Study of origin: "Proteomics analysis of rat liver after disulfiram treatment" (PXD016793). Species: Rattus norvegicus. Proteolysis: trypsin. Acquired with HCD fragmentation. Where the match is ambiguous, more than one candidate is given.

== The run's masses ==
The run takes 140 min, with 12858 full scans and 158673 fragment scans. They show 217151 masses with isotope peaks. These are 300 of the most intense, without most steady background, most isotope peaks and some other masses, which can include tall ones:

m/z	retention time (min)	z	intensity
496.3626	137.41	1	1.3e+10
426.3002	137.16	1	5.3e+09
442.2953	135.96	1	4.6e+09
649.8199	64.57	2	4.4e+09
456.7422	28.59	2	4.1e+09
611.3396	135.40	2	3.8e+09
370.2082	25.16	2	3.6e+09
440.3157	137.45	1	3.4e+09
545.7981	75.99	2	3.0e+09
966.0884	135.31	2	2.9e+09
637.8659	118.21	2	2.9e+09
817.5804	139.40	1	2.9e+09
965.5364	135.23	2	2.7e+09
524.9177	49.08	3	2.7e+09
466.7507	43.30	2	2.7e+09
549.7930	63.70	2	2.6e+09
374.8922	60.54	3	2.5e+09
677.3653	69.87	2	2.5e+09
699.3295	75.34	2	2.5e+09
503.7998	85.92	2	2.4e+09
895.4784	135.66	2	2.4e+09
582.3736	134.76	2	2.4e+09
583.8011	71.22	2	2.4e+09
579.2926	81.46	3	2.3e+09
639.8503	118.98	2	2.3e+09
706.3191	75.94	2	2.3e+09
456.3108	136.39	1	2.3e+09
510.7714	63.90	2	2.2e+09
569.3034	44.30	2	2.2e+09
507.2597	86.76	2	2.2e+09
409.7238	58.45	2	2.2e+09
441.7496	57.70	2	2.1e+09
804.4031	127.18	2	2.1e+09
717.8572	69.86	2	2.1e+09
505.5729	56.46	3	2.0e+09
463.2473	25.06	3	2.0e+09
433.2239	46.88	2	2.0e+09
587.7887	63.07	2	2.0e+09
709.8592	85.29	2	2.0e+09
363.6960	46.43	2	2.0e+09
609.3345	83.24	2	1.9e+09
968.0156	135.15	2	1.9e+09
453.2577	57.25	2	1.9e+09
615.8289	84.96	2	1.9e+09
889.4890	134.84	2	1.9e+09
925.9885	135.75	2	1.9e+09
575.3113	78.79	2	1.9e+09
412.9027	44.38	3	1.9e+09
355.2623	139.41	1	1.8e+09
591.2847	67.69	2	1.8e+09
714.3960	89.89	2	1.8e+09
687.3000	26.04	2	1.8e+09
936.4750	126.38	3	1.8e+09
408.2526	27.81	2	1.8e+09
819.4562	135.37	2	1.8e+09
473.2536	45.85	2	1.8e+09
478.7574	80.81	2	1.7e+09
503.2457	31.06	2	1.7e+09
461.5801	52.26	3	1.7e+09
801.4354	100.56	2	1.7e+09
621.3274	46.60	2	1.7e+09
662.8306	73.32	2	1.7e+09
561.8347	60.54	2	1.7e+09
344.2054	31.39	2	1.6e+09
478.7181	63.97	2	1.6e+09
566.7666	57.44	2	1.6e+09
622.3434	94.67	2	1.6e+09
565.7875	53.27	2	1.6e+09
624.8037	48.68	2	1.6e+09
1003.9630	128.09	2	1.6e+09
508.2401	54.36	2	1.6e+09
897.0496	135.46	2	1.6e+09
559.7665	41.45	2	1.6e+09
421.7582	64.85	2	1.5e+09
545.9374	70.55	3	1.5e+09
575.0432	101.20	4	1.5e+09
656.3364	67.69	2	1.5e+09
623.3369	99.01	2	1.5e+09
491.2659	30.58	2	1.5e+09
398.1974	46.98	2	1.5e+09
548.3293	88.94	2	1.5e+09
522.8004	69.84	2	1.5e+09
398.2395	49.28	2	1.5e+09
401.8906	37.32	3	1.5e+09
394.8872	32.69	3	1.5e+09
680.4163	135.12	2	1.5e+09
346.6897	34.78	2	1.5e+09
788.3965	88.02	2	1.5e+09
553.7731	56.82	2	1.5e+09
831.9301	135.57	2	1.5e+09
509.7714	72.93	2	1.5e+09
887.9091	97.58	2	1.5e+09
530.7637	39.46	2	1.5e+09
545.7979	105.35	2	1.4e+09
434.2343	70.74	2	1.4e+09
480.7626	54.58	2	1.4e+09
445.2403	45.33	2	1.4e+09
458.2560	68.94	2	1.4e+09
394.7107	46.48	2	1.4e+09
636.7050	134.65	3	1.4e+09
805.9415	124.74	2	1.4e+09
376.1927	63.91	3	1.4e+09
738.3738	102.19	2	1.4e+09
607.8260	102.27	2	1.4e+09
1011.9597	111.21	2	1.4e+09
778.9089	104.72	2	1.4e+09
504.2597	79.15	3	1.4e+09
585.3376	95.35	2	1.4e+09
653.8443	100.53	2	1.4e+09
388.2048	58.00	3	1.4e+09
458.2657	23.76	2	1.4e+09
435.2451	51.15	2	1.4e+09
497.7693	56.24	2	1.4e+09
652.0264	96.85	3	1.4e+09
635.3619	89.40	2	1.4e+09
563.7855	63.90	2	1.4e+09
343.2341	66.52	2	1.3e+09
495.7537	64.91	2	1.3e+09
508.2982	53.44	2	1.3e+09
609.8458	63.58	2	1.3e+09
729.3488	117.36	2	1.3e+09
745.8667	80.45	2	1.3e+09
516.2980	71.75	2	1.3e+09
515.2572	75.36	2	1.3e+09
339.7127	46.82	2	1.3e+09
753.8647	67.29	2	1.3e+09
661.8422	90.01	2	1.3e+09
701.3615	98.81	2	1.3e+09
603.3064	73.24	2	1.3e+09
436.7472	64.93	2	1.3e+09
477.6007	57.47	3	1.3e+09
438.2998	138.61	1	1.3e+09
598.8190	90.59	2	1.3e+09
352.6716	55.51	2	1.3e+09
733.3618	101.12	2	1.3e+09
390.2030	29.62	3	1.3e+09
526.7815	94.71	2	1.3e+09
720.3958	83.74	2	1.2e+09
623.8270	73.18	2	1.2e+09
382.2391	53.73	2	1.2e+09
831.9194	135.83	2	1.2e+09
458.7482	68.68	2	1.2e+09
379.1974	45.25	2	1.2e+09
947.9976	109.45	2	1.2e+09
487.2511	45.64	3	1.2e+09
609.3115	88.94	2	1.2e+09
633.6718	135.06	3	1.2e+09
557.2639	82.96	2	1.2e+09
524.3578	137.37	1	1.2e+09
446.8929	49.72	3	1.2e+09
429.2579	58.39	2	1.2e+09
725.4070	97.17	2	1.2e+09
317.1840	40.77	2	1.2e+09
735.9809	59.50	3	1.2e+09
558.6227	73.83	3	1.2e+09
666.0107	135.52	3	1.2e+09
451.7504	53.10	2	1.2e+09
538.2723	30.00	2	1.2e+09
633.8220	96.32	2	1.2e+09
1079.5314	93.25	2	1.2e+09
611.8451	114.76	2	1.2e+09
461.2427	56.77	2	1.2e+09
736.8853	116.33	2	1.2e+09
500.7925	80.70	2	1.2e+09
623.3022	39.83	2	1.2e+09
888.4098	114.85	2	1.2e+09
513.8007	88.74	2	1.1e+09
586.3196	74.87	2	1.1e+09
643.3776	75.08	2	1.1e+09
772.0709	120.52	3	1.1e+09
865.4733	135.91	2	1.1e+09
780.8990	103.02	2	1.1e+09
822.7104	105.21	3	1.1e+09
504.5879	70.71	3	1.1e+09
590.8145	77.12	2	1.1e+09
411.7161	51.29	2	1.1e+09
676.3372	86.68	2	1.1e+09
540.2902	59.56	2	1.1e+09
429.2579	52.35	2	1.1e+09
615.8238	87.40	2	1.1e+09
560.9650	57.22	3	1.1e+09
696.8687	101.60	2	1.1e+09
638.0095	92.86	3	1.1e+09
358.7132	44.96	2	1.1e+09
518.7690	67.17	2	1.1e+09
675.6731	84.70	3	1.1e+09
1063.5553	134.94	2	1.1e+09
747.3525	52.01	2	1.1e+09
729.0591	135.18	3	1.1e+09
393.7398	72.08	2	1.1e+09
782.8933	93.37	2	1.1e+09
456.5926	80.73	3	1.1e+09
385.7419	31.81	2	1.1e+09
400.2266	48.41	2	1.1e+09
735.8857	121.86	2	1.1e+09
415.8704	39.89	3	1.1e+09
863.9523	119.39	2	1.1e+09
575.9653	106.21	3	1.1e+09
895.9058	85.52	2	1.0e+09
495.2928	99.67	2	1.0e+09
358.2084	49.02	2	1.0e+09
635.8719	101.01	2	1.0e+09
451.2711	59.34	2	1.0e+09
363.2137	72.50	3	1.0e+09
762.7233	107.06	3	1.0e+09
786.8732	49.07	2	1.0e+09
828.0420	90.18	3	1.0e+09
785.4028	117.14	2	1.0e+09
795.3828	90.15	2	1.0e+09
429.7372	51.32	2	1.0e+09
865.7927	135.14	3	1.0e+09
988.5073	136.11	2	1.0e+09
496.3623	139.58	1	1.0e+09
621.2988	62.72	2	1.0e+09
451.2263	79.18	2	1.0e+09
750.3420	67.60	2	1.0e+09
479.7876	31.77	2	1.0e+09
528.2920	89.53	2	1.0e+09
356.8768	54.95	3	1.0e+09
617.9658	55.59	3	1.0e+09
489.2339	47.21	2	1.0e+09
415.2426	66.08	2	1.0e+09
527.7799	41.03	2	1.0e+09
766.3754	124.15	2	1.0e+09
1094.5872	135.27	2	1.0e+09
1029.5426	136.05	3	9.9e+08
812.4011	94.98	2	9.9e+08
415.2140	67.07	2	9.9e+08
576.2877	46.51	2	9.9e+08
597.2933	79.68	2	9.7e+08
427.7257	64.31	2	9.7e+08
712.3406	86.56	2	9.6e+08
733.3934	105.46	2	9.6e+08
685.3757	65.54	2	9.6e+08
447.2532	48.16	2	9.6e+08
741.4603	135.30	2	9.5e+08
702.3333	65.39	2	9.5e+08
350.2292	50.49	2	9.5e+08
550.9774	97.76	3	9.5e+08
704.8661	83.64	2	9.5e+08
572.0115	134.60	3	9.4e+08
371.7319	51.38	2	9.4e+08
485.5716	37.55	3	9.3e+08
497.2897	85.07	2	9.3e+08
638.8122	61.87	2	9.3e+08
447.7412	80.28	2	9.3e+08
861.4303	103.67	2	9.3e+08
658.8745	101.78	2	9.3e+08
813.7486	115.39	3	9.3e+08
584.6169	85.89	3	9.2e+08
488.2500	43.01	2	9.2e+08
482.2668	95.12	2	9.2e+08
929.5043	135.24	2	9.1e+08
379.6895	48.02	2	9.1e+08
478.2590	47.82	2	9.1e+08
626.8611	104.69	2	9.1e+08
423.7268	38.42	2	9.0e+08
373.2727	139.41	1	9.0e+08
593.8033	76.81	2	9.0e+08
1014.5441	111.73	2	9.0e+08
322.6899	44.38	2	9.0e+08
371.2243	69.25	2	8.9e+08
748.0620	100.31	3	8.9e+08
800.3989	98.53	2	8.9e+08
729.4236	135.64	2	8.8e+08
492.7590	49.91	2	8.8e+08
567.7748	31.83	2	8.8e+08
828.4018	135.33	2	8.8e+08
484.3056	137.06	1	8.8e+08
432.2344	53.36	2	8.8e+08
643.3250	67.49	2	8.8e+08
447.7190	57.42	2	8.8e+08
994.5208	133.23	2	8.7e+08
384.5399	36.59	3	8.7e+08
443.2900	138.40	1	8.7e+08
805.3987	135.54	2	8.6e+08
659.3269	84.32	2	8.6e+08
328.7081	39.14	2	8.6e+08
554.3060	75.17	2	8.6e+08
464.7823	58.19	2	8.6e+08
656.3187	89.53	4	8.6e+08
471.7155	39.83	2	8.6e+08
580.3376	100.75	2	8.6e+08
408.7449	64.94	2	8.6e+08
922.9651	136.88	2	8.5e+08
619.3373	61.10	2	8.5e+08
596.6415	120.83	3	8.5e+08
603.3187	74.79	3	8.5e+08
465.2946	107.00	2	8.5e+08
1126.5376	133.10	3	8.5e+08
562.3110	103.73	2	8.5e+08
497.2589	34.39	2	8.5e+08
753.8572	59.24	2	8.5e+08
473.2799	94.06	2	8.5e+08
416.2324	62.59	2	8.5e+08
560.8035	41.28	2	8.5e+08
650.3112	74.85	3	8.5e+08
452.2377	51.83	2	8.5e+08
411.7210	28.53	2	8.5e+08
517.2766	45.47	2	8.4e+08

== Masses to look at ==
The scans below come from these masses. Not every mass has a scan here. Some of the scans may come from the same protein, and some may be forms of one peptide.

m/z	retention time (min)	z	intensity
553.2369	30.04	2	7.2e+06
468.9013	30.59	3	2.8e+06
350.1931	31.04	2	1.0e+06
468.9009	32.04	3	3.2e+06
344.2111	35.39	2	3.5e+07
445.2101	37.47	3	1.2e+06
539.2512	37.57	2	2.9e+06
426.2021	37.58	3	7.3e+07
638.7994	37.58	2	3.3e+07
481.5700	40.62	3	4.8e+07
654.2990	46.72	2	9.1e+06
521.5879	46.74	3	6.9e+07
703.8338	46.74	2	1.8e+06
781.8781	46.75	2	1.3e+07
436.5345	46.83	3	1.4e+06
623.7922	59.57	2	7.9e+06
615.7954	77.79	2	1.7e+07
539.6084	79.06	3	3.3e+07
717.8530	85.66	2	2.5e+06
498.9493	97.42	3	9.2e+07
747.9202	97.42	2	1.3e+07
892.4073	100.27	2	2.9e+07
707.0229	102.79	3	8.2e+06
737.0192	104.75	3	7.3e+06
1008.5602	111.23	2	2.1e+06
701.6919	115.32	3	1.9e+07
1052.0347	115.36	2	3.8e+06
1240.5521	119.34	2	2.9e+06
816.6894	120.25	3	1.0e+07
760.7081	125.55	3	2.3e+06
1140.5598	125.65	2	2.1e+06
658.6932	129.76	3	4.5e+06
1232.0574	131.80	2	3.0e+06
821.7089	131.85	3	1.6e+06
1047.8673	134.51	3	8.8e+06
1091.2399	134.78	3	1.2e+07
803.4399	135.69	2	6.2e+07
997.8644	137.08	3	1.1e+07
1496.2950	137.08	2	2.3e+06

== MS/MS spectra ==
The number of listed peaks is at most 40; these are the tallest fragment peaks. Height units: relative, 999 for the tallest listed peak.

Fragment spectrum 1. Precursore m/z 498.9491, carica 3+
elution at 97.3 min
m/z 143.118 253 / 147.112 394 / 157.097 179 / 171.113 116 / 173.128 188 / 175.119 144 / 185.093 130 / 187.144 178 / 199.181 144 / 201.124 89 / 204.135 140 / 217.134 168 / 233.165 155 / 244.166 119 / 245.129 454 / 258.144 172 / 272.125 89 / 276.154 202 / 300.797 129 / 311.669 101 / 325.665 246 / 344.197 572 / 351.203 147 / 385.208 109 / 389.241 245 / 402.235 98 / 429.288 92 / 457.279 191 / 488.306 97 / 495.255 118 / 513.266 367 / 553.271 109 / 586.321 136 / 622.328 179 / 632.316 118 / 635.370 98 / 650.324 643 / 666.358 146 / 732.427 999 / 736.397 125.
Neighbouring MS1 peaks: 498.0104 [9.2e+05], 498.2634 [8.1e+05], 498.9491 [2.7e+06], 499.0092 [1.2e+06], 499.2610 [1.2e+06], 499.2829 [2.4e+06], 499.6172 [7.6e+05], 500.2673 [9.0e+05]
Best hit: PSSIQHIPFVIEK (confidence 99%)
Explained peaks: 147.11 y1; 276.15 y2; 389.24 y3; 488.31 y4; 635.37 y5; 732.43 y6; 185.09 b2; 272.13 b3; 385.21 b4; 513.27 b5; 650.32 b6; 325.67 b6(2+); 258.14 y2-18; 495.26 b5-18; 632.32 b6-18; 666.36 b12-17(2+); 157.10 a2; 622.33 a6; 173.13 int(SI-28); 201.12 int(SI); 217.13 int(PF-28); 245.13 int(PF); 344.20 int(PFV); 457.28 int(IPFV); 586.32 int(PFVIE)

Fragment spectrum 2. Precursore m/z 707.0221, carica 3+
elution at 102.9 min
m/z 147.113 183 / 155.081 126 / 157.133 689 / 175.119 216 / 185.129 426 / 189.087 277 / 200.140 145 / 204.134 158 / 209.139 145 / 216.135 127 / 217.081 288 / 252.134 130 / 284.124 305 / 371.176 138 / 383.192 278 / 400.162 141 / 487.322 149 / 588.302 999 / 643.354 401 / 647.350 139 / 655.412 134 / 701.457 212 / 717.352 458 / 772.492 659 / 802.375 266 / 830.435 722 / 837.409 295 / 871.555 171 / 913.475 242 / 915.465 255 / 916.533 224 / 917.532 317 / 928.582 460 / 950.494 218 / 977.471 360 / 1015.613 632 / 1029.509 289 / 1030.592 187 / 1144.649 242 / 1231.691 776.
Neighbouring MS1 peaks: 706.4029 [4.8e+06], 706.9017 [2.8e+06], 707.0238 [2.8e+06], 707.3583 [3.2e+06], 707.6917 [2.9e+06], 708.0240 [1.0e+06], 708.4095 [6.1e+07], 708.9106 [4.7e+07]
Best hit: DTSKPC(cam)LINIM(ox)IEPQSTR (confidence 99%)
Explained peaks: 175.12 y1; 717.35 y6; 830.44 y7; 977.47 y8; 217.08 b2; 802.38 b7; 915.47 b8; 1029.51 b9; 913.48 y8-64; 189.09 a2; 371.18 int(PC(cam)L)

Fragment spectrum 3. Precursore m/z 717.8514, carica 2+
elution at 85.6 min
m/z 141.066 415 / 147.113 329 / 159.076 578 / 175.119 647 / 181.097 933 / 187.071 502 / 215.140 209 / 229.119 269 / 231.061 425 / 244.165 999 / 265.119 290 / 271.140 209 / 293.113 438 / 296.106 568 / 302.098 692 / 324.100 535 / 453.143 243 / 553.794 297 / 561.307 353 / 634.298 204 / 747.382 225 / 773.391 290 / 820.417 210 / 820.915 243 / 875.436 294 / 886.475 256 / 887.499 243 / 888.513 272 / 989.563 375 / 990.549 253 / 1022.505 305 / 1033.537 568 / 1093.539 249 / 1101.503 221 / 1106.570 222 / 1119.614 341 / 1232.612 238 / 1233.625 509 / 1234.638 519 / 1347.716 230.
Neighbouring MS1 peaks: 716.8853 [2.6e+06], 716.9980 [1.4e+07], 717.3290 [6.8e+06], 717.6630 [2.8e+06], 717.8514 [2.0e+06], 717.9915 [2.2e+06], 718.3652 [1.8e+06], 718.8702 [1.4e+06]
Best hit: DDAVFLQNEVQR via the M+1 peak (confidence 90%)
Explained peaks: 175.12 y1; 773.39 y6; 886.48 y7; 1033.54 y8; 231.06 b2; 302.10 b3

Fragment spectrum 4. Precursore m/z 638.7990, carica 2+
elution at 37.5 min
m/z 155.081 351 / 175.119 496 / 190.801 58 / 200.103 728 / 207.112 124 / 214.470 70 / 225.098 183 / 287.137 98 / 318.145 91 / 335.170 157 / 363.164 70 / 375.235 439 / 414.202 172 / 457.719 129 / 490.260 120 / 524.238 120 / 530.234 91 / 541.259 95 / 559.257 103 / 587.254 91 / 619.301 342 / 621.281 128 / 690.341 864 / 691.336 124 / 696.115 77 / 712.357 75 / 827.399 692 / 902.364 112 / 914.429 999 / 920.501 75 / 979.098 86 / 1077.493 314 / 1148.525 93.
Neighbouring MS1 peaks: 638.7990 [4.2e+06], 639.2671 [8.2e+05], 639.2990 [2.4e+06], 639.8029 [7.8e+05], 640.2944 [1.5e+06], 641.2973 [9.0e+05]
Best hit: GAAYSHAEDSIR (confidence 99%)
Explained peaks: 175.12 y1; 375.24 y3; 490.26 y4; 619.30 y5; 690.34 y6; 827.40 y7; 414.20 y7(2+); 914.43 y8; 457.72 y8(2+); 1077.49 y9; 1148.53 y10; 200.10 b3; 363.16 b4; 587.25 b6; 902.36 b9; 335.17 a4; 559.26 a6; 225.10 int(SH)

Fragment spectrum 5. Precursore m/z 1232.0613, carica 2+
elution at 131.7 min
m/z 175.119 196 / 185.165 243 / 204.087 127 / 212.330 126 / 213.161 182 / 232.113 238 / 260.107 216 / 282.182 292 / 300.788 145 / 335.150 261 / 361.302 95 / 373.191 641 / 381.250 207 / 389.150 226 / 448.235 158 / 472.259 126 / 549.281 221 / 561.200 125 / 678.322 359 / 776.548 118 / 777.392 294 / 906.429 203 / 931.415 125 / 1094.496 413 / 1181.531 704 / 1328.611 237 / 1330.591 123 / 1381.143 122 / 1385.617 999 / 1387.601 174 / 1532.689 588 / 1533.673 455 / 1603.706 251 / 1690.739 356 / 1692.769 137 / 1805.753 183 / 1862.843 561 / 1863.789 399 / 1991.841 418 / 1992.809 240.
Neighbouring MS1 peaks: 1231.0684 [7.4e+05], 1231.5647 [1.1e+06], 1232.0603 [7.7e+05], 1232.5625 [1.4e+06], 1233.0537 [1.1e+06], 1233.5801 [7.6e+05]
Best hit: VIC(cam)VEGDSAFGFSGMEVETIC(cam)R (confidence 90%)
Explained peaks: 175.12 y1; 335.15 y2; 448.24 y3; 549.28 y4; 678.32 y5; 777.39 y6; 906.43 y7; 1094.50 y9; 1181.53 y10; 1328.61 y11; 1385.62 y12; 1532.69 y13; 1603.71 y14; 1690.74 y15; 1991.84 y18; 213.16 b2; 373.19 b3; 472.26 b4; 931.42 b9; 185.17 a2; 232.11 int(C(cam)V-28); 260.11 int(C(cam)V); 389.15 int(C(cam)VE)

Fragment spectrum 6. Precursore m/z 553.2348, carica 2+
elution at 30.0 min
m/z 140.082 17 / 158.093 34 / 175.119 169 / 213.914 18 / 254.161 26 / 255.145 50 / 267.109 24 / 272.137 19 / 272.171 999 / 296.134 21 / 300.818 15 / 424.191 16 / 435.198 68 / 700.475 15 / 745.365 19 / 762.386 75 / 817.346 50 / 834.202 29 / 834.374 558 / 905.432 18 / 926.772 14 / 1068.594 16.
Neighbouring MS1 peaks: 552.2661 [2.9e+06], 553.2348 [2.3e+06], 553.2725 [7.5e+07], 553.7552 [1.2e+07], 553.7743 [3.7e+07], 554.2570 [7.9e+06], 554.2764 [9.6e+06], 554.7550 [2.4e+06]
Best hit: unassigned

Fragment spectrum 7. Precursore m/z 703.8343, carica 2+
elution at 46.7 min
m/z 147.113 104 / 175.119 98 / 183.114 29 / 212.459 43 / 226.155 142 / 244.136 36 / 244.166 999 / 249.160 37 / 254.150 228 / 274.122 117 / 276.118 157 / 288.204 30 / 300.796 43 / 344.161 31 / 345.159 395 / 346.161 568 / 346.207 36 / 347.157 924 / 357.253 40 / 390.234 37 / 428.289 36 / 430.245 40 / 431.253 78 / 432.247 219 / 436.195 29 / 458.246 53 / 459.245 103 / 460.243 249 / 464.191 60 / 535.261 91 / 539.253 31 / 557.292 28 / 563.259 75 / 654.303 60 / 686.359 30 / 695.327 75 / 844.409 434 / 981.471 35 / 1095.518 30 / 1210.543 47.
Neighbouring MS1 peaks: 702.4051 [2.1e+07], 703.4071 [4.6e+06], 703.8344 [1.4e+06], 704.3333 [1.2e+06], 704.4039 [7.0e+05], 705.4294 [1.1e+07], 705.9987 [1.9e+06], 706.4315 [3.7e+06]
Best hit: VPDNHPNC(cam)VGAAR (confidence 90%)
Explained peaks: 175.12 y1; 844.41 y8; 981.47 y9; 1095.52 y10; 1210.54 y11; 654.30 y12(2+); 563.26 b5; 535.26 a5; 695.33 p-17(2+)

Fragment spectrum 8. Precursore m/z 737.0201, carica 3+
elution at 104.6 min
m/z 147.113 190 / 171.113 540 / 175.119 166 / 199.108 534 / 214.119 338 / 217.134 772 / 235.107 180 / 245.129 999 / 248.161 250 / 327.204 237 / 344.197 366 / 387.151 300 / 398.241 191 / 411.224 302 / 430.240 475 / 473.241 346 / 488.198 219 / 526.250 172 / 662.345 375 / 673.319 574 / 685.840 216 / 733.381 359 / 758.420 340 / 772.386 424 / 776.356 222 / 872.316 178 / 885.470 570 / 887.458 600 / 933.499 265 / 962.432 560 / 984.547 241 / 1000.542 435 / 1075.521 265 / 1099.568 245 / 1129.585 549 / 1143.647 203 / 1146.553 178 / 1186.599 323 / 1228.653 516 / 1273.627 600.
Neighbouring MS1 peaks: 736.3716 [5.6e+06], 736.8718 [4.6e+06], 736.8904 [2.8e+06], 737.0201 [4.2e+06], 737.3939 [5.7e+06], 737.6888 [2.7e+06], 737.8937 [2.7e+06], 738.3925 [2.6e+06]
Best hit: YKEC(cam)C(cam)MPPPLSLAETSAVR (confidence 90%)
Explained peaks: 175.12 y1; 662.35 y6; 733.38 y7; 933.50 y9; 1143.65 y11; 872.32 b6
Looks chimeric with: TPSSDVLVFDYTK, charge 2, m/z 736.37; its peaks: 147.11 y1; 199.11 b2; 248.16 y2; 411.22 y3; 488.20 b5; 526.25 y4; 673.32 y5; 772.39 y6; 885.47 y7; 1099.57 y9; 1186.60 y10; 1273.63 y11

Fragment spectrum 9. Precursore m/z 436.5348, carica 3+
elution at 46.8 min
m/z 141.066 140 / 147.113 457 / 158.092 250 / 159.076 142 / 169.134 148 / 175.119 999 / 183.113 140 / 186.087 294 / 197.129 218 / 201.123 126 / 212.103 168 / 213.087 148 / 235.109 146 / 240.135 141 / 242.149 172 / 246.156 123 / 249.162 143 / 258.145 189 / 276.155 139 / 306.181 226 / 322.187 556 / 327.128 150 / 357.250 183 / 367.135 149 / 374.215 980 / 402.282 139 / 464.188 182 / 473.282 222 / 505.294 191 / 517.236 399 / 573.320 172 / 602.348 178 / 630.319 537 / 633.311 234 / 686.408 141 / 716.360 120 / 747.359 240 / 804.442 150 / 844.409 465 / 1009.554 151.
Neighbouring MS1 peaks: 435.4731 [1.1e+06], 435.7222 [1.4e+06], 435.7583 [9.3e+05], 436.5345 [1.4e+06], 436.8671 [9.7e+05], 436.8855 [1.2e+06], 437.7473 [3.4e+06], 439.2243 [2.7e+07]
Compared with scan 7, this peptide measures about 99.07 Da lighter. Shared peaks include that scan's y1 and y8. Moved by the same mass: scan 7's b5 to 464.19 (b4 here).
Best hit: PDNHPNC(cam)VGAAR (confidence 99%)
Explained peaks: 175.12 y1; 246.16 y2; 374.22 y4; 473.28 y5; 633.31 y6; 747.36 y7; 844.41 y8; 213.09 b2; 327.13 b3; 464.19 b4; 158.09 y1-17; 367.14 int(DNH)

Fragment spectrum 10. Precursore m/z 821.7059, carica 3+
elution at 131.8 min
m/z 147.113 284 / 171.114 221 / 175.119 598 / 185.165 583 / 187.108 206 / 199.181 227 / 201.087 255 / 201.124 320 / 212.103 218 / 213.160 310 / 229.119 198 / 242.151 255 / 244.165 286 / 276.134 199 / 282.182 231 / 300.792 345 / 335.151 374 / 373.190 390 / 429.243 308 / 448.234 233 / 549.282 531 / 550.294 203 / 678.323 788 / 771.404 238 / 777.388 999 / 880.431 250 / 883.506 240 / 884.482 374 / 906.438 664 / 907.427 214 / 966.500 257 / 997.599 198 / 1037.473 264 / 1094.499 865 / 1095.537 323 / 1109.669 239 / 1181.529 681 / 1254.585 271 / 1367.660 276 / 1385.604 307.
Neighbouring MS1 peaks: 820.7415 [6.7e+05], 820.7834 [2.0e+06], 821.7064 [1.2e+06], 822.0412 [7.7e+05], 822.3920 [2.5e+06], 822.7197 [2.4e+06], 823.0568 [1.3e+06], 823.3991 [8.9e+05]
Same neutral mass as scan 5, in a different charge state and at about the same time. The peaks in common include scan 5's y3, y4, y5, y6, y7, y9, y10 and y12.
Best hit: VIC(cam)VEGDSAFGFSGMEVETIC(cam)R (confidence 99%)
Explained peaks: 175.12 y1; 335.15 y2; 448.23 y3; 549.28 y4; 678.32 y5; 777.39 y6; 906.44 y7; 1037.47 y8; 1094.50 y9; 1181.53 y10; 1385.60 y12; 213.16 b2; 373.19 b3; 185.17 a2; 201.12 int(VE-28); 229.12 int(VE); 276.13 int(AFG)

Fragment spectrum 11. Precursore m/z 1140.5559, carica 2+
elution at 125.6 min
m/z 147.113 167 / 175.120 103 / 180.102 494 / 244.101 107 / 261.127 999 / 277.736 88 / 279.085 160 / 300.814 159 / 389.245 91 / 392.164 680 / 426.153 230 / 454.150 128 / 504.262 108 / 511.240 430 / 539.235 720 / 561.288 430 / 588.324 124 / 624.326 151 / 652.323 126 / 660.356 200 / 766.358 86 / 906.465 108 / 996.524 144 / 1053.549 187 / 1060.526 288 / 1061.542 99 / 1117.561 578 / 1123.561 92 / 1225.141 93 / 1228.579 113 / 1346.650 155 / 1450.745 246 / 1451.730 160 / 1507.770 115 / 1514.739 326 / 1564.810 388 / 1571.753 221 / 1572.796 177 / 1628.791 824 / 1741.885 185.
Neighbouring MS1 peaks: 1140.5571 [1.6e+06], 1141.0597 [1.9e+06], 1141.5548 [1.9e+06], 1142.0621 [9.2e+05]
Best hit: IM(ox)MFIGGPATQGPGM(ox)VVGDELK (confidence 98%)
Explained peaks: 147.11 y1; 389.25 y3; 504.26 y4; 561.29 y5; 660.36 y6; 906.47 y8; 1060.53 y10; 1117.56 y11; 1346.65 y13; 1514.74 y15; 1571.75 y16; 1628.79 y17; 1741.89 y18; 261.13 b2; 392.16 b3; 539.24 b4; 652.32 b5; 766.36 b7; 1228.58 y12-17; 1450.75 y15-64; 1507.77 y16-64; 588.32 b5-64; 511.24 a4; 624.33 a5; 279.09 int(M(ox)M); 426.15 int(M(ox)MF)

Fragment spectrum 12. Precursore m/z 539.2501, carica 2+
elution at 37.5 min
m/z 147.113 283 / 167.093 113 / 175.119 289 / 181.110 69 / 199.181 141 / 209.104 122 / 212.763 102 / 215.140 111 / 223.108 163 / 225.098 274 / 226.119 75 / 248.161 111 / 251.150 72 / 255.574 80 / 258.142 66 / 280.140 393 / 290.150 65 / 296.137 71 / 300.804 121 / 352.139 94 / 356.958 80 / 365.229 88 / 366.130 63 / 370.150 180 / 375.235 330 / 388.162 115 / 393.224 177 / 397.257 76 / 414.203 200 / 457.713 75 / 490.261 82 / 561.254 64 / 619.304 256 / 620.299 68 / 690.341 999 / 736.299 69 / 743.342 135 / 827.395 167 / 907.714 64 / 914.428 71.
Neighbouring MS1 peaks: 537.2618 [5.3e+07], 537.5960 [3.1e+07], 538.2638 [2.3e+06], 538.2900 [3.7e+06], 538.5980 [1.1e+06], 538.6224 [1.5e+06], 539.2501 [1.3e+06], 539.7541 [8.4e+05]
Relative to scan 4, this peptide measures about 199.10 Da lighter. The two peak together, so the shorter may have broken off the longer in the ion source. The peaks in common include scan 4's y1, y3, y4, y5, y6, y7, y7(2+) and y8. Moved by the same mass: scan 4's b6 to 388.16 (b3 here).
Best hit: YSHAEDSIR (confidence 99%)
Explained peaks: 175.12 y1; 375.24 y3; 490.26 y4; 619.30 y5; 690.34 y6; 827.40 y7; 414.20 y7(2+); 914.43 y8; 388.16 b3; 352.14 b6(2+); 370.15 b3-18; 223.11 a2; 209.10 int(HA); 225.10 int(SH); 296.14 int(SHA)

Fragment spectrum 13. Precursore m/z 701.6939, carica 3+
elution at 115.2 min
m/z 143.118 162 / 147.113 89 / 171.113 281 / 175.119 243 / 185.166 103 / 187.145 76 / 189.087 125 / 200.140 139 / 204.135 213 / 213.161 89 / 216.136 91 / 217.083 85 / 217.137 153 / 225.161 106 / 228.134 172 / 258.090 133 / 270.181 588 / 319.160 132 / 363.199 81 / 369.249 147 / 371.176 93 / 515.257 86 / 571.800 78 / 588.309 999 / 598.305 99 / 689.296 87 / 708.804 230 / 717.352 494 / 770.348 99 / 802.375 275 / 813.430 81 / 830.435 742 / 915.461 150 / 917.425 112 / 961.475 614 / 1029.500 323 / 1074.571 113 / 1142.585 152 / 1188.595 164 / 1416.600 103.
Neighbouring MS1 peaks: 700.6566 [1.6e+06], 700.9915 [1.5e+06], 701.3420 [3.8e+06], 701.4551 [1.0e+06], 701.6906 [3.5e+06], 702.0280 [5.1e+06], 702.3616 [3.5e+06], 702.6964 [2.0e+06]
Compared with scan 2, the neutral mass is about 15.98 Da lighter. Recurring here: scan 2's b2, b7, b8, b9, y1, y6 and y7. Moved by the same mass: scan 2's y8 to 961.48.
Best hit: DTSKPC(cam)LINIMIEPQSTR (confidence 99%)
Explained peaks: 175.12 y1; 363.20 y3; 588.31 y5; 717.35 y6; 830.44 y7; 961.48 y8; 1074.57 y9; 1188.60 y10; 217.08 b2; 689.30 b6; 802.38 b7; 915.46 b8; 1029.50 b9; 515.26 b9(2+); 1142.59 b10; 571.80 b10(2+); 189.09 a2; 200.14 int(IN-28); 216.14 int(SK); 228.13 int(IN); 258.09 int(PC(cam)); 371.18 int(PC(cam)L); 598.31 int(PC(cam)LIN)

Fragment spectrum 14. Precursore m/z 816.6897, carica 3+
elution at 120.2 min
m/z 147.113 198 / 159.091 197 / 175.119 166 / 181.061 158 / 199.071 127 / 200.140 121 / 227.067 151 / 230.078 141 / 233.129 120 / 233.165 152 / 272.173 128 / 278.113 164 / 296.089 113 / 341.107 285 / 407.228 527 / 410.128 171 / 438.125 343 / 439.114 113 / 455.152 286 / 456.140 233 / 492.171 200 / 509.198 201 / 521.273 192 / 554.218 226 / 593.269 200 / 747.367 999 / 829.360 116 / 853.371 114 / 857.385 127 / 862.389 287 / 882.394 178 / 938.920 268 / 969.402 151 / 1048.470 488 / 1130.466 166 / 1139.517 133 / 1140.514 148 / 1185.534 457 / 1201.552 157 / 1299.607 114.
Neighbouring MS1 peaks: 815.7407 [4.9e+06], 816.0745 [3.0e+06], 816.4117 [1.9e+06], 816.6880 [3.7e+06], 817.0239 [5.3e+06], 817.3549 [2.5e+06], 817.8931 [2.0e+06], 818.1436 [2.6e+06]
Best hit: unidentified

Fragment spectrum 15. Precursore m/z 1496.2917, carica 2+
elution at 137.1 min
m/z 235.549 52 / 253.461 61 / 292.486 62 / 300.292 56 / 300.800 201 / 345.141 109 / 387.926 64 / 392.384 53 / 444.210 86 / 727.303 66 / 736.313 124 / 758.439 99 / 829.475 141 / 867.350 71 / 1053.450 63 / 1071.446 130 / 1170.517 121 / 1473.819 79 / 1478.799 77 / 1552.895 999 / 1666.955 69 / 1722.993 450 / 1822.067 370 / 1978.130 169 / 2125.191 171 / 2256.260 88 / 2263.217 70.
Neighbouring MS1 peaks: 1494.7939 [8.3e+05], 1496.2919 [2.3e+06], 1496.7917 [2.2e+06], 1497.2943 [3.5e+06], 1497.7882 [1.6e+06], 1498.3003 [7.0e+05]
Best hit: TQDVEYMFGVVGIPVTEIALAAQELGIK (confidence 90%)
Explained peaks: 758.44 y7; 829.48 y8; 1552.90 y15; 1722.99 y17; 1822.07 y18; 1978.13 y20; 2125.19 y21; 2256.26 y22; 345.14 b3; 444.21 b4; 736.31 b6; 867.35 b7; 1071.45 b9; 1170.52 b10; 1053.45 b9-18

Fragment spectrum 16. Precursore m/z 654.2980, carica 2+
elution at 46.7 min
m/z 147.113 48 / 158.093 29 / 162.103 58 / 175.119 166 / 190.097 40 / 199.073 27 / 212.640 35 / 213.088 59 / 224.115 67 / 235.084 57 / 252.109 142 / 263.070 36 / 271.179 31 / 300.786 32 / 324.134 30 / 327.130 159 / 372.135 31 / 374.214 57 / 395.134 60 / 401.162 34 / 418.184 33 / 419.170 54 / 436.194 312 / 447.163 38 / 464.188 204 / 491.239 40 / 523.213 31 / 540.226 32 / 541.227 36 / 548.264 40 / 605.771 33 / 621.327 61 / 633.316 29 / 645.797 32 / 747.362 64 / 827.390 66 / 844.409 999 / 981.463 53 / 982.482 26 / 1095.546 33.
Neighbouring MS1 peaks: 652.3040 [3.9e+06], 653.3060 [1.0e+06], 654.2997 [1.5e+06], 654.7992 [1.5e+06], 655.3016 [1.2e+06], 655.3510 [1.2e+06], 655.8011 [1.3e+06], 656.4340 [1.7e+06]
Same neutral mass as scan 9, at another charge and at about the same time. Shared peaks include scan 9's b2, b3, b4, y1, y4, y6, y7 and y8.
Best hit: PDNHPNC(cam)VGAAR (confidence 99%)
Explained peaks: 175.12 y1; 374.21 y4; 633.32 y6; 747.36 y7; 844.41 y8; 981.46 y9; 491.24 y9(2+); 548.26 y10(2+); 605.77 y11(2+); 213.09 b2; 327.13 b3; 464.19 b4; 158.09 y1-17; 827.39 y8-17; 447.16 b4-17; 523.21 b10-17(2+); 436.19 a4; 645.80 p-17(2+); 224.12 int(NH-28); 252.11 int(NH); 372.14 int(PNC(cam))

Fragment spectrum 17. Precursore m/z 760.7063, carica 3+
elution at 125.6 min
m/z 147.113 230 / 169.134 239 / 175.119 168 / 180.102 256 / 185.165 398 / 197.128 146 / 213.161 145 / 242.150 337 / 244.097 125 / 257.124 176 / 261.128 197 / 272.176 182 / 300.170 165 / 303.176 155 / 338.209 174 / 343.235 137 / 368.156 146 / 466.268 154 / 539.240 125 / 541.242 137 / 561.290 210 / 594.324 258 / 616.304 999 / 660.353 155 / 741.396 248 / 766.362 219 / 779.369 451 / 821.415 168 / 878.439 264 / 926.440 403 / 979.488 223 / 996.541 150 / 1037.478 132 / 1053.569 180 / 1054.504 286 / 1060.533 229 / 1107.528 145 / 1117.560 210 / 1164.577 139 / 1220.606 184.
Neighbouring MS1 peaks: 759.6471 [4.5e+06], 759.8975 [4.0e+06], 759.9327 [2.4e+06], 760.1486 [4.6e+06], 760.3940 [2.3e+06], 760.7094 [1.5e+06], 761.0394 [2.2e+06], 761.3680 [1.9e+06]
Same neutral mass as scan 11, at another charge and at about the same time. The peaks in common include that scan's b2, b4, b7, y1, y5, y6, y10 and y11.
Best hit: IM(ox)MFIGGPATQGPGM(ox)VVGDELK (confidence 85%); or IMM(ox)FIGGPATQGPGM(ox)VVGDELK (confidence 5%)
The fragments leave the site open.
Explained peaks (best match): 147.11 y1; 561.29 y5; 660.35 y6; 1060.53 y10; 1117.56 y11; 261.13 b2; 539.24 b4; 766.36 b7; 996.54 y10-64; 197.13 b2-64

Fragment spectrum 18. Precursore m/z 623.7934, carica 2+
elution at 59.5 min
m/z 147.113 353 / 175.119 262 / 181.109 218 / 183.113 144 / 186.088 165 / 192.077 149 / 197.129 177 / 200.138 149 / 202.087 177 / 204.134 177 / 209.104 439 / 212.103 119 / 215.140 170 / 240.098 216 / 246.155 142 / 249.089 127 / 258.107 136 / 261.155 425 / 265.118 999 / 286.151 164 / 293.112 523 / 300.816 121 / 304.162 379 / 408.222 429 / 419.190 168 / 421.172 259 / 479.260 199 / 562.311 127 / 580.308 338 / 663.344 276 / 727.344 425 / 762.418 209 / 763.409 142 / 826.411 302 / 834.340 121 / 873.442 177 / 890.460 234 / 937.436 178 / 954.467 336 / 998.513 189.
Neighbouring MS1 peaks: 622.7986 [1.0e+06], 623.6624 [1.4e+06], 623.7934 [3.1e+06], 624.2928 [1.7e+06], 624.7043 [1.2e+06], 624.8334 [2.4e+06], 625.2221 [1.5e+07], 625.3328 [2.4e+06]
Best hit: YEQVM(ox)TAFGGK (confidence 99%)
Explained peaks: 147.11 y1; 204.13 y2; 261.16 y3; 408.22 y4; 479.26 y5; 580.31 y6; 727.34 y7; 826.41 y8; 954.47 y9; 293.11 b2; 421.17 b3; 663.34 y7-64; 762.42 y8-64; 937.44 y9-17; 265.12 a2; 240.10 int(EQ-18); 249.09 int(M(ox)T); 258.11 int(EQ)

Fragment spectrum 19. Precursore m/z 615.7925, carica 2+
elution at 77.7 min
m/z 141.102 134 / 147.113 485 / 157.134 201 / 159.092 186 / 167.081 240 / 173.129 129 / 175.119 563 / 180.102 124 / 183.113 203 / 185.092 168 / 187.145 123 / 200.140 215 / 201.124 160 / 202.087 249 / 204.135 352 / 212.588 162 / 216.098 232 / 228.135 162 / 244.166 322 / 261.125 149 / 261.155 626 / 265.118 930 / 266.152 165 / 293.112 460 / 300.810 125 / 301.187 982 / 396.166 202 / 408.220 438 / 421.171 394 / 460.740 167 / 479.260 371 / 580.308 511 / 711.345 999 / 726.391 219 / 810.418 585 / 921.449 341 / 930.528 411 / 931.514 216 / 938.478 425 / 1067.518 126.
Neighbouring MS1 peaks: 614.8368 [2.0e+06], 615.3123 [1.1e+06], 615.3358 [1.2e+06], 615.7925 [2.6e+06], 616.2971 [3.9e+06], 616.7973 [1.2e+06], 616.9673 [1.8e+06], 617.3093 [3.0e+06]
Compared with scan 18, the neutral mass is about 16.00 Da lighter. Shared peaks include scan 18's b2, b3, y1, y2, y3, y4, y5 and y6. Shifted by that mass: scan 18's y7 to 711.35, y8 to 810.42, y9 to 938.48.
Best hit: YEQVMTAFGGK (confidence 99%)
Explained peaks: 147.11 y1; 204.14 y2; 261.16 y3; 408.22 y4; 479.26 y5; 580.31 y6; 711.35 y7; 810.42 y8; 938.48 y9; 1067.52 y10; 293.11 b2; 421.17 b3; 921.45 y9-17; 460.74 y9-18(2+); 265.12 a2; 200.14 int(QV-28); 228.14 int(QV)

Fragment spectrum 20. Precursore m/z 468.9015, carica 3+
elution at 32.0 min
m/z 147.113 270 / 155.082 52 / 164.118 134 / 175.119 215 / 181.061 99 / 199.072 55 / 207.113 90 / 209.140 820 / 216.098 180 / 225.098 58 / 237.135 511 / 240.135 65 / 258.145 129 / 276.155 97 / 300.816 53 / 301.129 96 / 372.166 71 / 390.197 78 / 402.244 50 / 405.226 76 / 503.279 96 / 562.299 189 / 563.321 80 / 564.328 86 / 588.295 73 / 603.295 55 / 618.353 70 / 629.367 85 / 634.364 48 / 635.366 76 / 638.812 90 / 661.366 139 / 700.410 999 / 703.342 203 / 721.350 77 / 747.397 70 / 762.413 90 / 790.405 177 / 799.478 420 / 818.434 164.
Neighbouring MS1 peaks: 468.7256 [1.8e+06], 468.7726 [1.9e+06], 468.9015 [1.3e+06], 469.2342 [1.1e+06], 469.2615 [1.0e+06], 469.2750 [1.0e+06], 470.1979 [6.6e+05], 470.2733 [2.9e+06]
Compared with scan 4, the neutral mass is about 128.10 Da heavier. Shifted by that mass: scan 4's y4 to 618.35 (y5 here), y5 to 747.40 (y6 here), y6 to 818.43 (y7 here).
Best hit: GAAYSHAEDSIRK (confidence 90%)
Explained peaks: 147.11 y1; 618.35 y5; 747.40 y6; 818.43 y7; 603.30 y10(2+); 638.81 y11(2+)

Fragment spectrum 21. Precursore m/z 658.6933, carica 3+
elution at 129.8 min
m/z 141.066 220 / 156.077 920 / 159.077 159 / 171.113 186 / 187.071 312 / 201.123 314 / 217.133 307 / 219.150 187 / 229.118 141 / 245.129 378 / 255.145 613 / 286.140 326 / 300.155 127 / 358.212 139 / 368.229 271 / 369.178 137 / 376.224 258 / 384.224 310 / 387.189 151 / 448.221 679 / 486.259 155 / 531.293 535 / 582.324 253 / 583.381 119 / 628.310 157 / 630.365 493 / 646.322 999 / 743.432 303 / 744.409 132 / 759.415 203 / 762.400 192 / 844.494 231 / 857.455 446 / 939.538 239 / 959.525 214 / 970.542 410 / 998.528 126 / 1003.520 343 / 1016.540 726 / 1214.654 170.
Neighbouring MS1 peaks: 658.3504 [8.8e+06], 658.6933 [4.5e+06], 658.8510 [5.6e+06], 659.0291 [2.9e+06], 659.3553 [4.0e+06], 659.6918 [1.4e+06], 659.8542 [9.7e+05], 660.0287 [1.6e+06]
Best hit: KLVELC(cam)NLPFLPTPM(ox)GK via the M+1 peak (confidence 90%)
Explained peaks: 448.22 y4; 646.32 y6; 759.42 y7; 1003.52 y9; 583.38 b5; 857.46 b7; 970.54 b8; 1214.65 b10; 384.22 y4-64; 582.32 y6-64; 628.31 y6-18; 358.21 int(LPF)

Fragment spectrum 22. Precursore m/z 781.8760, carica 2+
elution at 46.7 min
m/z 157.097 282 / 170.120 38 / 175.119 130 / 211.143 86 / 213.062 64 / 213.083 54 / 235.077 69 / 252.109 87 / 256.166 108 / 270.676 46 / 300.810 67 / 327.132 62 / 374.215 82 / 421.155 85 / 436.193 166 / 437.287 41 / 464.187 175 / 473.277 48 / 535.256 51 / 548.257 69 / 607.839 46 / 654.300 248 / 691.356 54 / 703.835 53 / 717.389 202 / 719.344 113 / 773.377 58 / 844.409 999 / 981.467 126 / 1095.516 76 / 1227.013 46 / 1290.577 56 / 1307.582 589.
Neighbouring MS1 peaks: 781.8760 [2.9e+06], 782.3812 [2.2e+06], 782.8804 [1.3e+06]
Relative to scan 7, the neutral mass is about 156.08 Da heavier. The two peak together, so the shorter may have broken off the longer in the ion source. Shared peaks include that scan's y1, y8, y9, y10 and y12(2+). Moved by the same mass: that scan's b5 to 719.34 (b7 here).
Best hit: GVVPDNHPNC(cam)VGAAR (confidence 99%)
Explained peaks: 175.12 y1; 374.22 y4; 473.28 y5; 844.41 y8; 981.47 y9; 1095.52 y10; 548.26 y10(2+); 1307.58 y12; 654.30 y12(2+); 703.84 y13(2+); 157.10 b2; 256.17 b3; 719.34 b7; 1290.58 y12-17; 691.36 a7; 773.38 p-17(2+); 252.11 int(NH); 327.13 int(PDN); 464.19 int(PDNH)

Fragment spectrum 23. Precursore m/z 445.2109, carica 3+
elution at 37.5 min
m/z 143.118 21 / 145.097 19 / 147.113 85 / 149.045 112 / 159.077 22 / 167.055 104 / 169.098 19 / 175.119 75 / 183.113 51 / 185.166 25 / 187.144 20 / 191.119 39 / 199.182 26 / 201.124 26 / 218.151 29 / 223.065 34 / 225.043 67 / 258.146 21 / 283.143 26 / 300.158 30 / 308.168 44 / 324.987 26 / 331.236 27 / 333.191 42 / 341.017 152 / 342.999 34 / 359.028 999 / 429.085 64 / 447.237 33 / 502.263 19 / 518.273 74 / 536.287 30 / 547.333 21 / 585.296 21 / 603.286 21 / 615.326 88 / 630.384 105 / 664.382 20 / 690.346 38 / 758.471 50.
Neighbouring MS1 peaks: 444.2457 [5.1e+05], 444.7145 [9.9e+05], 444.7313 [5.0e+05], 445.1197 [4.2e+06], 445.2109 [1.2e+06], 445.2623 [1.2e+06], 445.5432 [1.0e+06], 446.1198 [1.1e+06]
Best hit: GAAYSH(cam)AEDSIR (confidence 30%)
Explained peaks: 175.12 y1; 690.35 y6; 603.29 y10(2+)

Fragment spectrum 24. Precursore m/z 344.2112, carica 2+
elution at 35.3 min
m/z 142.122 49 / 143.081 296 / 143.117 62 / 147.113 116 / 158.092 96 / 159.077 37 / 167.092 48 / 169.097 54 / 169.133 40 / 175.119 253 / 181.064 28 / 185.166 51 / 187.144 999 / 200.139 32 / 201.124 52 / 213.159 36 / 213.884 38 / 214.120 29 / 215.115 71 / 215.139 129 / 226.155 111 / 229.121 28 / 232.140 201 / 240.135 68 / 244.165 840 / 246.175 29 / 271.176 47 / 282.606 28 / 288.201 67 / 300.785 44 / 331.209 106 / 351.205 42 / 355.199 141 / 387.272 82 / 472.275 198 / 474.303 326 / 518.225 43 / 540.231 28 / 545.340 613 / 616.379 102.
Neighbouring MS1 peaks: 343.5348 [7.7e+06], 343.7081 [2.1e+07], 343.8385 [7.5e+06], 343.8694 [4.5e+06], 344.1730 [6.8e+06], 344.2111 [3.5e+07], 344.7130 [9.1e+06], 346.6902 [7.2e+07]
Best hit: AAASVLR (confidence 99%)
Explained peaks: 175.12 y1; 288.20 y2; 387.27 y3; 474.30 y4; 545.34 y5; 616.38 y6; 143.08 b2; 214.12 b3; 158.09 y1-17; 271.18 y2-17

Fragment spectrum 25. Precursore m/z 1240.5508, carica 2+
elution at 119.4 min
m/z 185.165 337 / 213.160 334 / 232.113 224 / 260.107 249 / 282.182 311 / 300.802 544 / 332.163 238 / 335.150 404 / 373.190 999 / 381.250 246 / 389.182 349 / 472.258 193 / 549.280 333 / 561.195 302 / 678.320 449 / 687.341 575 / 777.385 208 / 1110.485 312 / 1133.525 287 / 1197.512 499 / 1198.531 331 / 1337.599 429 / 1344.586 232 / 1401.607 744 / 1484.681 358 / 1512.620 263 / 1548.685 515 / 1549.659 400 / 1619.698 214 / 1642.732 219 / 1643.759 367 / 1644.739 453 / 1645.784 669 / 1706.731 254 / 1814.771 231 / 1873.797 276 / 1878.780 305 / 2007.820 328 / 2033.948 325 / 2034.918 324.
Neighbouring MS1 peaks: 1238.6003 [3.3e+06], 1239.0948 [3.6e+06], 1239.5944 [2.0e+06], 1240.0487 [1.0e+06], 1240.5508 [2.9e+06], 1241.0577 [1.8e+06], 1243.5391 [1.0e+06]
Best hit: VIC(cam)VEGDSAFGFSGM(ox)EVETIC(cam)R via the M+1 peak (confidence 99%)
Explained peaks: 335.15 y2; 549.28 y4; 678.32 y5; 777.39 y6; 1110.49 y9; 1197.51 y10; 1344.59 y11; 1401.61 y12; 1548.69 y13; 1619.70 y14; 1706.73 y15; 1878.78 y17; 2007.82 y18; 213.16 b2; 373.19 b3; 472.26 b4; 1133.53 y10-64; 1337.60 y12-64; 1484.68 y13-64; 185.17 a2; 260.11 int(C(cam)V)

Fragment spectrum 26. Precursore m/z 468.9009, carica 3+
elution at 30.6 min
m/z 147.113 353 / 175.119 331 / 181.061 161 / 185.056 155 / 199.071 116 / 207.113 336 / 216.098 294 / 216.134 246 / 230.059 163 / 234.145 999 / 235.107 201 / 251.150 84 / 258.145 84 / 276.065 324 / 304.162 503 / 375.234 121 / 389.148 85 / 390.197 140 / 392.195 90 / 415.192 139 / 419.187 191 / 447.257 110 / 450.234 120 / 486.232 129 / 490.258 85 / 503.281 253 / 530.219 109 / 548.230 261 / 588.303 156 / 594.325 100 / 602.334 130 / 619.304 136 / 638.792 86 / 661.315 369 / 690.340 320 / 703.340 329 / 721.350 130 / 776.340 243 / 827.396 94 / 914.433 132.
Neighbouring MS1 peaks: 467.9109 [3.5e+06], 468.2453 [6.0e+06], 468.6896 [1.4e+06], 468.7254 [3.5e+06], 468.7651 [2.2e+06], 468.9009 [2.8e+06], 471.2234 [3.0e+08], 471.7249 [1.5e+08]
Against scan 4, the neutral mass is about 128.10 Da heavier. Recurring here: scan 4's y1, y3, y4, y5, y6, y7 and y8.
Best hit: KGAAYSHAEDSIR (confidence 99%)
Explained peaks: 175.12 y1; 375.23 y3; 490.26 y4; 619.30 y5; 690.34 y6; 827.40 y7; 914.43 y8; 638.79 y12(2+)

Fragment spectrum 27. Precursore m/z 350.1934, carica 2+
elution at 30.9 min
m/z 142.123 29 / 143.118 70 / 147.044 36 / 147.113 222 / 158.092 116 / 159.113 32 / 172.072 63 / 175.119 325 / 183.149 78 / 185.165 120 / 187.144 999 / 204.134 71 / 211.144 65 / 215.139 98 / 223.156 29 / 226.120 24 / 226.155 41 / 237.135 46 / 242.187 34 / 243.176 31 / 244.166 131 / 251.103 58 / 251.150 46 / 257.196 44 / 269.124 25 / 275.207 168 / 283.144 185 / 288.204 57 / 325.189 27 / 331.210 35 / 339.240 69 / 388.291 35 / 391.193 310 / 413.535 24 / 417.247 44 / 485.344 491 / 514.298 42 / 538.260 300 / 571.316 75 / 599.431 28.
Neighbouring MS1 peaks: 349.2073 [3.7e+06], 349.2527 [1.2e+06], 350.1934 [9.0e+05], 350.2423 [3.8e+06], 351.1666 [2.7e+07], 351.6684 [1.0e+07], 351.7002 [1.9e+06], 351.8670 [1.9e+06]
Best hit: GAGPEIR (confidence 99%)
Explained peaks: 175.12 y1; 288.20 y2; 417.25 y3; 514.30 y4; 571.32 y5; 283.14 b4; 158.09 a3

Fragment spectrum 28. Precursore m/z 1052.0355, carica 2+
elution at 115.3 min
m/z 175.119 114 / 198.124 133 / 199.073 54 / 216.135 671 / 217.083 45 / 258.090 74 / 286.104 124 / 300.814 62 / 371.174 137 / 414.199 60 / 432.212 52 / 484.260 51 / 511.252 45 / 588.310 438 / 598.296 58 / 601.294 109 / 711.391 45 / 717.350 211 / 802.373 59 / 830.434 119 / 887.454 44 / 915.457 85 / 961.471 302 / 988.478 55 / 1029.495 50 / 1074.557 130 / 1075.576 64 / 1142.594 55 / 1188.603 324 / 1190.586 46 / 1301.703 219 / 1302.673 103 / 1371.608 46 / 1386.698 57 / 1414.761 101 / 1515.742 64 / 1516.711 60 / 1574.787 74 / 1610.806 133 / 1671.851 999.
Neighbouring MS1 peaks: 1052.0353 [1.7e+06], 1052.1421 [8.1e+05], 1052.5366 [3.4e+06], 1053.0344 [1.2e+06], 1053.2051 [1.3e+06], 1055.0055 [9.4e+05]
Same neutral mass as scan 13, in a different charge state and at about the same time. Shared peaks include that scan's b10, y1, y5, y6, y7, y8, y9 and y10.
Best hit: DTSKPC(cam)LINIMIEPQSTR (confidence 99%)
Explained peaks: 175.12 y1; 588.31 y5; 717.35 y6; 830.43 y7; 961.47 y8; 1074.56 y9; 1188.60 y10; 1301.70 y11; 1414.76 y12; 1574.79 y13; 1671.85 y14; 217.08 b2; 432.21 b4; 802.37 b7; 915.46 b8; 1029.50 b9; 1142.59 b10; 1386.70 b12; 1515.74 b13; 199.07 b2-18; 286.10 b3-18; 414.20 b4-18; 511.25 b5-18; 198.12 int(SK-18); 216.14 int(SK); 258.09 int(PC(cam)); 371.17 int(PC(cam)L); 484.26 int(PC(cam)LI); 598.30 int(PC(cam)LIN)

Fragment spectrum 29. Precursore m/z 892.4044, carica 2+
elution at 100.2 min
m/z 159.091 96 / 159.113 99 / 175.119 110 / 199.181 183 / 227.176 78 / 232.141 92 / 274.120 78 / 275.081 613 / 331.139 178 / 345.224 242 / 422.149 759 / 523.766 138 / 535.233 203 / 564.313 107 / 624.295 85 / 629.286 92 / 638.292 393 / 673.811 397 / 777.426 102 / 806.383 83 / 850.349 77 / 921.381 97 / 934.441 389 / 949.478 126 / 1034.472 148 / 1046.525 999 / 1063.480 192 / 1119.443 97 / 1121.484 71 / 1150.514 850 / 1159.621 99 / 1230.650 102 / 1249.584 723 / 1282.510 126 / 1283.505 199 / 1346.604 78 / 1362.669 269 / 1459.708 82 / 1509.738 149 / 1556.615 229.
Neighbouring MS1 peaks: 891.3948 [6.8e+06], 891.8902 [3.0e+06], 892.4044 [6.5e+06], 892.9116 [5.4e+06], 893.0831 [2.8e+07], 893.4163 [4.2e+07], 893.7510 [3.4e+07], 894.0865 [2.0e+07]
Best hit: NC(cam)FIVSEGANTMDIGR (confidence 90%)
Explained peaks: 175.12 y1; 232.14 y2; 345.22 y3; 806.38 y7; 934.44 y9; 1063.48 y10; 1150.51 y11; 1249.58 y12; 1362.67 y13; 1509.74 y14; 275.08 b2; 422.15 b3; 535.23 b4

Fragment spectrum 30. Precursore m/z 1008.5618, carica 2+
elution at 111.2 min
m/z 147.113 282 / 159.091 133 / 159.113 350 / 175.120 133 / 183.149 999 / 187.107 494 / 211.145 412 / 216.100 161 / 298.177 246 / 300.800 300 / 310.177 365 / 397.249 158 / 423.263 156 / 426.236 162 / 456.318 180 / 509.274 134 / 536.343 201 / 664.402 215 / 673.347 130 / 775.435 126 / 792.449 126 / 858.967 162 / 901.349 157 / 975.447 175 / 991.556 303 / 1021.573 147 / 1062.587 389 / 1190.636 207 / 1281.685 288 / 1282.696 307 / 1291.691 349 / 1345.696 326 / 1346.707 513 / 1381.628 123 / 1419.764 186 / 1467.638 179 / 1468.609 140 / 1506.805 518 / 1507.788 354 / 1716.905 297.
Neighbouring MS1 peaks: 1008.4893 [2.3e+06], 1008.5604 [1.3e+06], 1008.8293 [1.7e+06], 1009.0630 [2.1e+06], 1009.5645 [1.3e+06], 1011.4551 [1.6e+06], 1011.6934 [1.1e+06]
Best hit: SVLPISQTQAAQQGALLYK (confidence 99%)
Explained peaks: 147.11 y1; 310.18 y2; 423.26 y3; 536.34 y4; 664.40 y6; 792.45 y7; 991.56 y9; 1062.59 y10; 1190.64 y11; 1291.69 y12; 1419.76 y13; 1506.81 y14; 1716.91 y16; 858.97 y16(2+); 187.11 b2; 397.25 b4; 775.44 y7-17; 159.11 a2; 183.15 int(LP-28); 211.15 int(LP); 216.10 int(SQ); 298.18 int(PIS); 426.24 int(PISQ)

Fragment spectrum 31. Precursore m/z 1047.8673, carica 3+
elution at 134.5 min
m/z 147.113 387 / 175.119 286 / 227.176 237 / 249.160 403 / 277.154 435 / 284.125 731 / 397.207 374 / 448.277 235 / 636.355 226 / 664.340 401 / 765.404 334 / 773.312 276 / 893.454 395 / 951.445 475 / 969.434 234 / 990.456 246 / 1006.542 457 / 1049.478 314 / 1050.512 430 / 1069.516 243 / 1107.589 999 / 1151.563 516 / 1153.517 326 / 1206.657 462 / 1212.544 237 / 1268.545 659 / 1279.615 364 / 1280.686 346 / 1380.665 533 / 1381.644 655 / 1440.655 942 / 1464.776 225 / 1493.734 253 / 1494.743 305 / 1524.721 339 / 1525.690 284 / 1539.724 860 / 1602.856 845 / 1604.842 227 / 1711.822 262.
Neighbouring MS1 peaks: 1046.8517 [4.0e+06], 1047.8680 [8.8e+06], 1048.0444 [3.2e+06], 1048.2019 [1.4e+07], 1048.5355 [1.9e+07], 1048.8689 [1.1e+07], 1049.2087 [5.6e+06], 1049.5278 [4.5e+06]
Best hit: SSIYGRPGAC(cam)YIDVPADLVTLQESTTSIK (confidence 90%)
Explained peaks: 147.11 y1; 448.28 y4; 636.36 y6; 765.40 y7; 893.45 y8; 1006.54 y9; 1107.59 y10; 1206.66 y11; 1602.86 y15; 664.34 b6; 1049.48 b10; 1212.54 b11; 1440.66 b13; 1539.72 b14; 249.16 int(IY-28); 277.15 int(IY); 284.13 int(PAD); 397.21 int(PADL)

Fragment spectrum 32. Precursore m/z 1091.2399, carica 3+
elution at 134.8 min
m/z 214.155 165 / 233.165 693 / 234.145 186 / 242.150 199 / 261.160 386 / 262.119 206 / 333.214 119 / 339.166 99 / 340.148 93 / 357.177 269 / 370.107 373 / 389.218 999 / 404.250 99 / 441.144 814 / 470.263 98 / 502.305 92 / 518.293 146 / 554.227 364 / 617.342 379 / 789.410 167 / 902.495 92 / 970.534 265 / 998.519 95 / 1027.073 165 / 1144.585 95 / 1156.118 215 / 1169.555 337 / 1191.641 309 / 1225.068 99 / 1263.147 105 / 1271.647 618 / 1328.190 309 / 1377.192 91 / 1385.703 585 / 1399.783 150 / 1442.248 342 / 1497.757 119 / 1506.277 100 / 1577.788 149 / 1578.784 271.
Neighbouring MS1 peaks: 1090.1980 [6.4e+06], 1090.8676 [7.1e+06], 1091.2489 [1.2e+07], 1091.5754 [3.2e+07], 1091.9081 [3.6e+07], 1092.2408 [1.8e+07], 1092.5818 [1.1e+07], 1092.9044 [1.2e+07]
Best hit: FIQIDIC(cam)AEELGNNVRPSVTLLGDVNAVSK (confidence 99%)
Explained peaks: 234.15 y2; 333.21 y3; 404.25 y4; 518.29 y5; 789.41 y8; 902.50 y9; 1399.78 y14; 970.53 y19(2+); 1027.07 y20(2+); 1156.12 y22(2+); 1191.64 y23(2+); 1271.65 y24(2+); 1385.70 y26(2+); 1442.25 y27(2+); 1506.28 y28(2+); 261.16 b2; 389.22 b3; 502.31 b4; 1263.15 y24-17(2+); 1377.19 y26-17(2+); 1497.76 y28-17(2+); 233.17 a2; 214.16 int(IQ-28); 242.15 int(IQ); 357.18 int(QID); 470.26 int(IQID)

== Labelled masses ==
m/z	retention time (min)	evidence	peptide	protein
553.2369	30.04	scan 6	no label	-
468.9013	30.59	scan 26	KGAAYSHAEDSIR	Hacl1
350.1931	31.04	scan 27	GAGPEIR	a variant or close relative of Cyrib
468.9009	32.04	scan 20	GAAYSHAEDSIRK	Hacl1
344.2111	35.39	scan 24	AAASVLR	Hacl1
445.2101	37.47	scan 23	GAAYSH(cam)AEDSIR (only a guess)	Hacl1, if the peptide is right
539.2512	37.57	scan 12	YSHAEDSIR	Hacl1
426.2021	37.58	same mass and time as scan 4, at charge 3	GAAYSHAEDSIR	Hacl1
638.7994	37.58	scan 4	GAAYSHAEDSIR	Hacl1
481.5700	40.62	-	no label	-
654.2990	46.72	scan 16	PDNHPNC(cam)VGAAR	Hacl1
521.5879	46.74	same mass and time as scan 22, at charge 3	GVVPDNHPNC(cam)VGAAR	Hacl1
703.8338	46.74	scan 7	VPDNHPNC(cam)VGAAR	Hacl1
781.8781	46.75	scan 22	GVVPDNHPNC(cam)VGAAR	Hacl1
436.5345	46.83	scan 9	PDNHPNC(cam)VGAAR	Hacl1
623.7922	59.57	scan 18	YEQVM(ox)TAFGGK	Hacl1
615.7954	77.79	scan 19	YEQVMTAFGGK	Hacl1
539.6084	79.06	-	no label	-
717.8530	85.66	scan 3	DDAVFLQNEVQR via the M+1 peak	Epb42
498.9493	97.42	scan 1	PSSIQHIPFVIEK	Hacl1
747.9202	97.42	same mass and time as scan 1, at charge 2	PSSIQHIPFVIEK	Hacl1
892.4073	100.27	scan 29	NC(cam)FIVSEGANTMDIGR	Hacl1
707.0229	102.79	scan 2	DTSKPC(cam)LINIM(ox)IEPQSTR	Hacl1
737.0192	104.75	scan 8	YKEC(cam)C(cam)MPPPLSLAETSAVR	Hacl1
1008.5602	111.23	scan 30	SVLPISQTQAAQQGALLYK	Epb42
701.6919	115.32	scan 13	DTSKPC(cam)LINIMIEPQSTR	Hacl1
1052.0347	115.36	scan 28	DTSKPC(cam)LINIMIEPQSTR	Hacl1
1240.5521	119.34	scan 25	VIC(cam)VEGDSAFGFSGM(ox)EVETIC(cam)R via the M+1 peak	Hacl1
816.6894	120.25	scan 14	no label	-
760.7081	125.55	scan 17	IM(ox)MFIGGPATQGPGM(ox)VVGDELK (site uncertain)	Sec23a
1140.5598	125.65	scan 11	IM(ox)MFIGGPATQGPGM(ox)VVGDELK	Sec23a
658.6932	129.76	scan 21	KLVELC(cam)NLPFLPTPM(ox)GK via the M+1 peak	Hacl1
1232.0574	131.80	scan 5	VIC(cam)VEGDSAFGFSGMEVETIC(cam)R	Hacl1
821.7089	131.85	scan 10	VIC(cam)VEGDSAFGFSGMEVETIC(cam)R	Hacl1
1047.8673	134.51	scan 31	SSIYGRPGAC(cam)YIDVPADLVTLQESTTSIK	Hacl1
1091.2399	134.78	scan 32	FIQIDIC(cam)AEELGNNVRPSVTLLGDVNAVSK	Hacl1
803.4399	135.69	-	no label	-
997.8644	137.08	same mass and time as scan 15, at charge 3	TQDVEYMFGVVGIPVTEIALAAQELGIK	Hacl1
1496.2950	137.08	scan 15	TQDVEYMFGVVGIPVTEIALAAQELGIK	Hacl1

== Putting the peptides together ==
- Scans 1, 2, 4, 5, 7, 8, 9, 10, 12, 13, 15, 16, 18, 19, 20, 21, 22, 24, 25, 26, 28, 29, 31 and 32: 18 peptides of 2-hydroxyacyl-CoA lyase 1 (Hacl1, Q8CHM7). These scans cover residues 29-56, 144-156, 160-214, 225-269, 304-333, 394-409, 452-473, 521-531 and 551-568 of its 581 residues. Scan 23 may belong here too.
- Scans 3 and 30: 2 peptides of Protein 4.2 (Epb42, A6HPL9). These scans cover residues 144-155 and 226-244 of its 689 residues.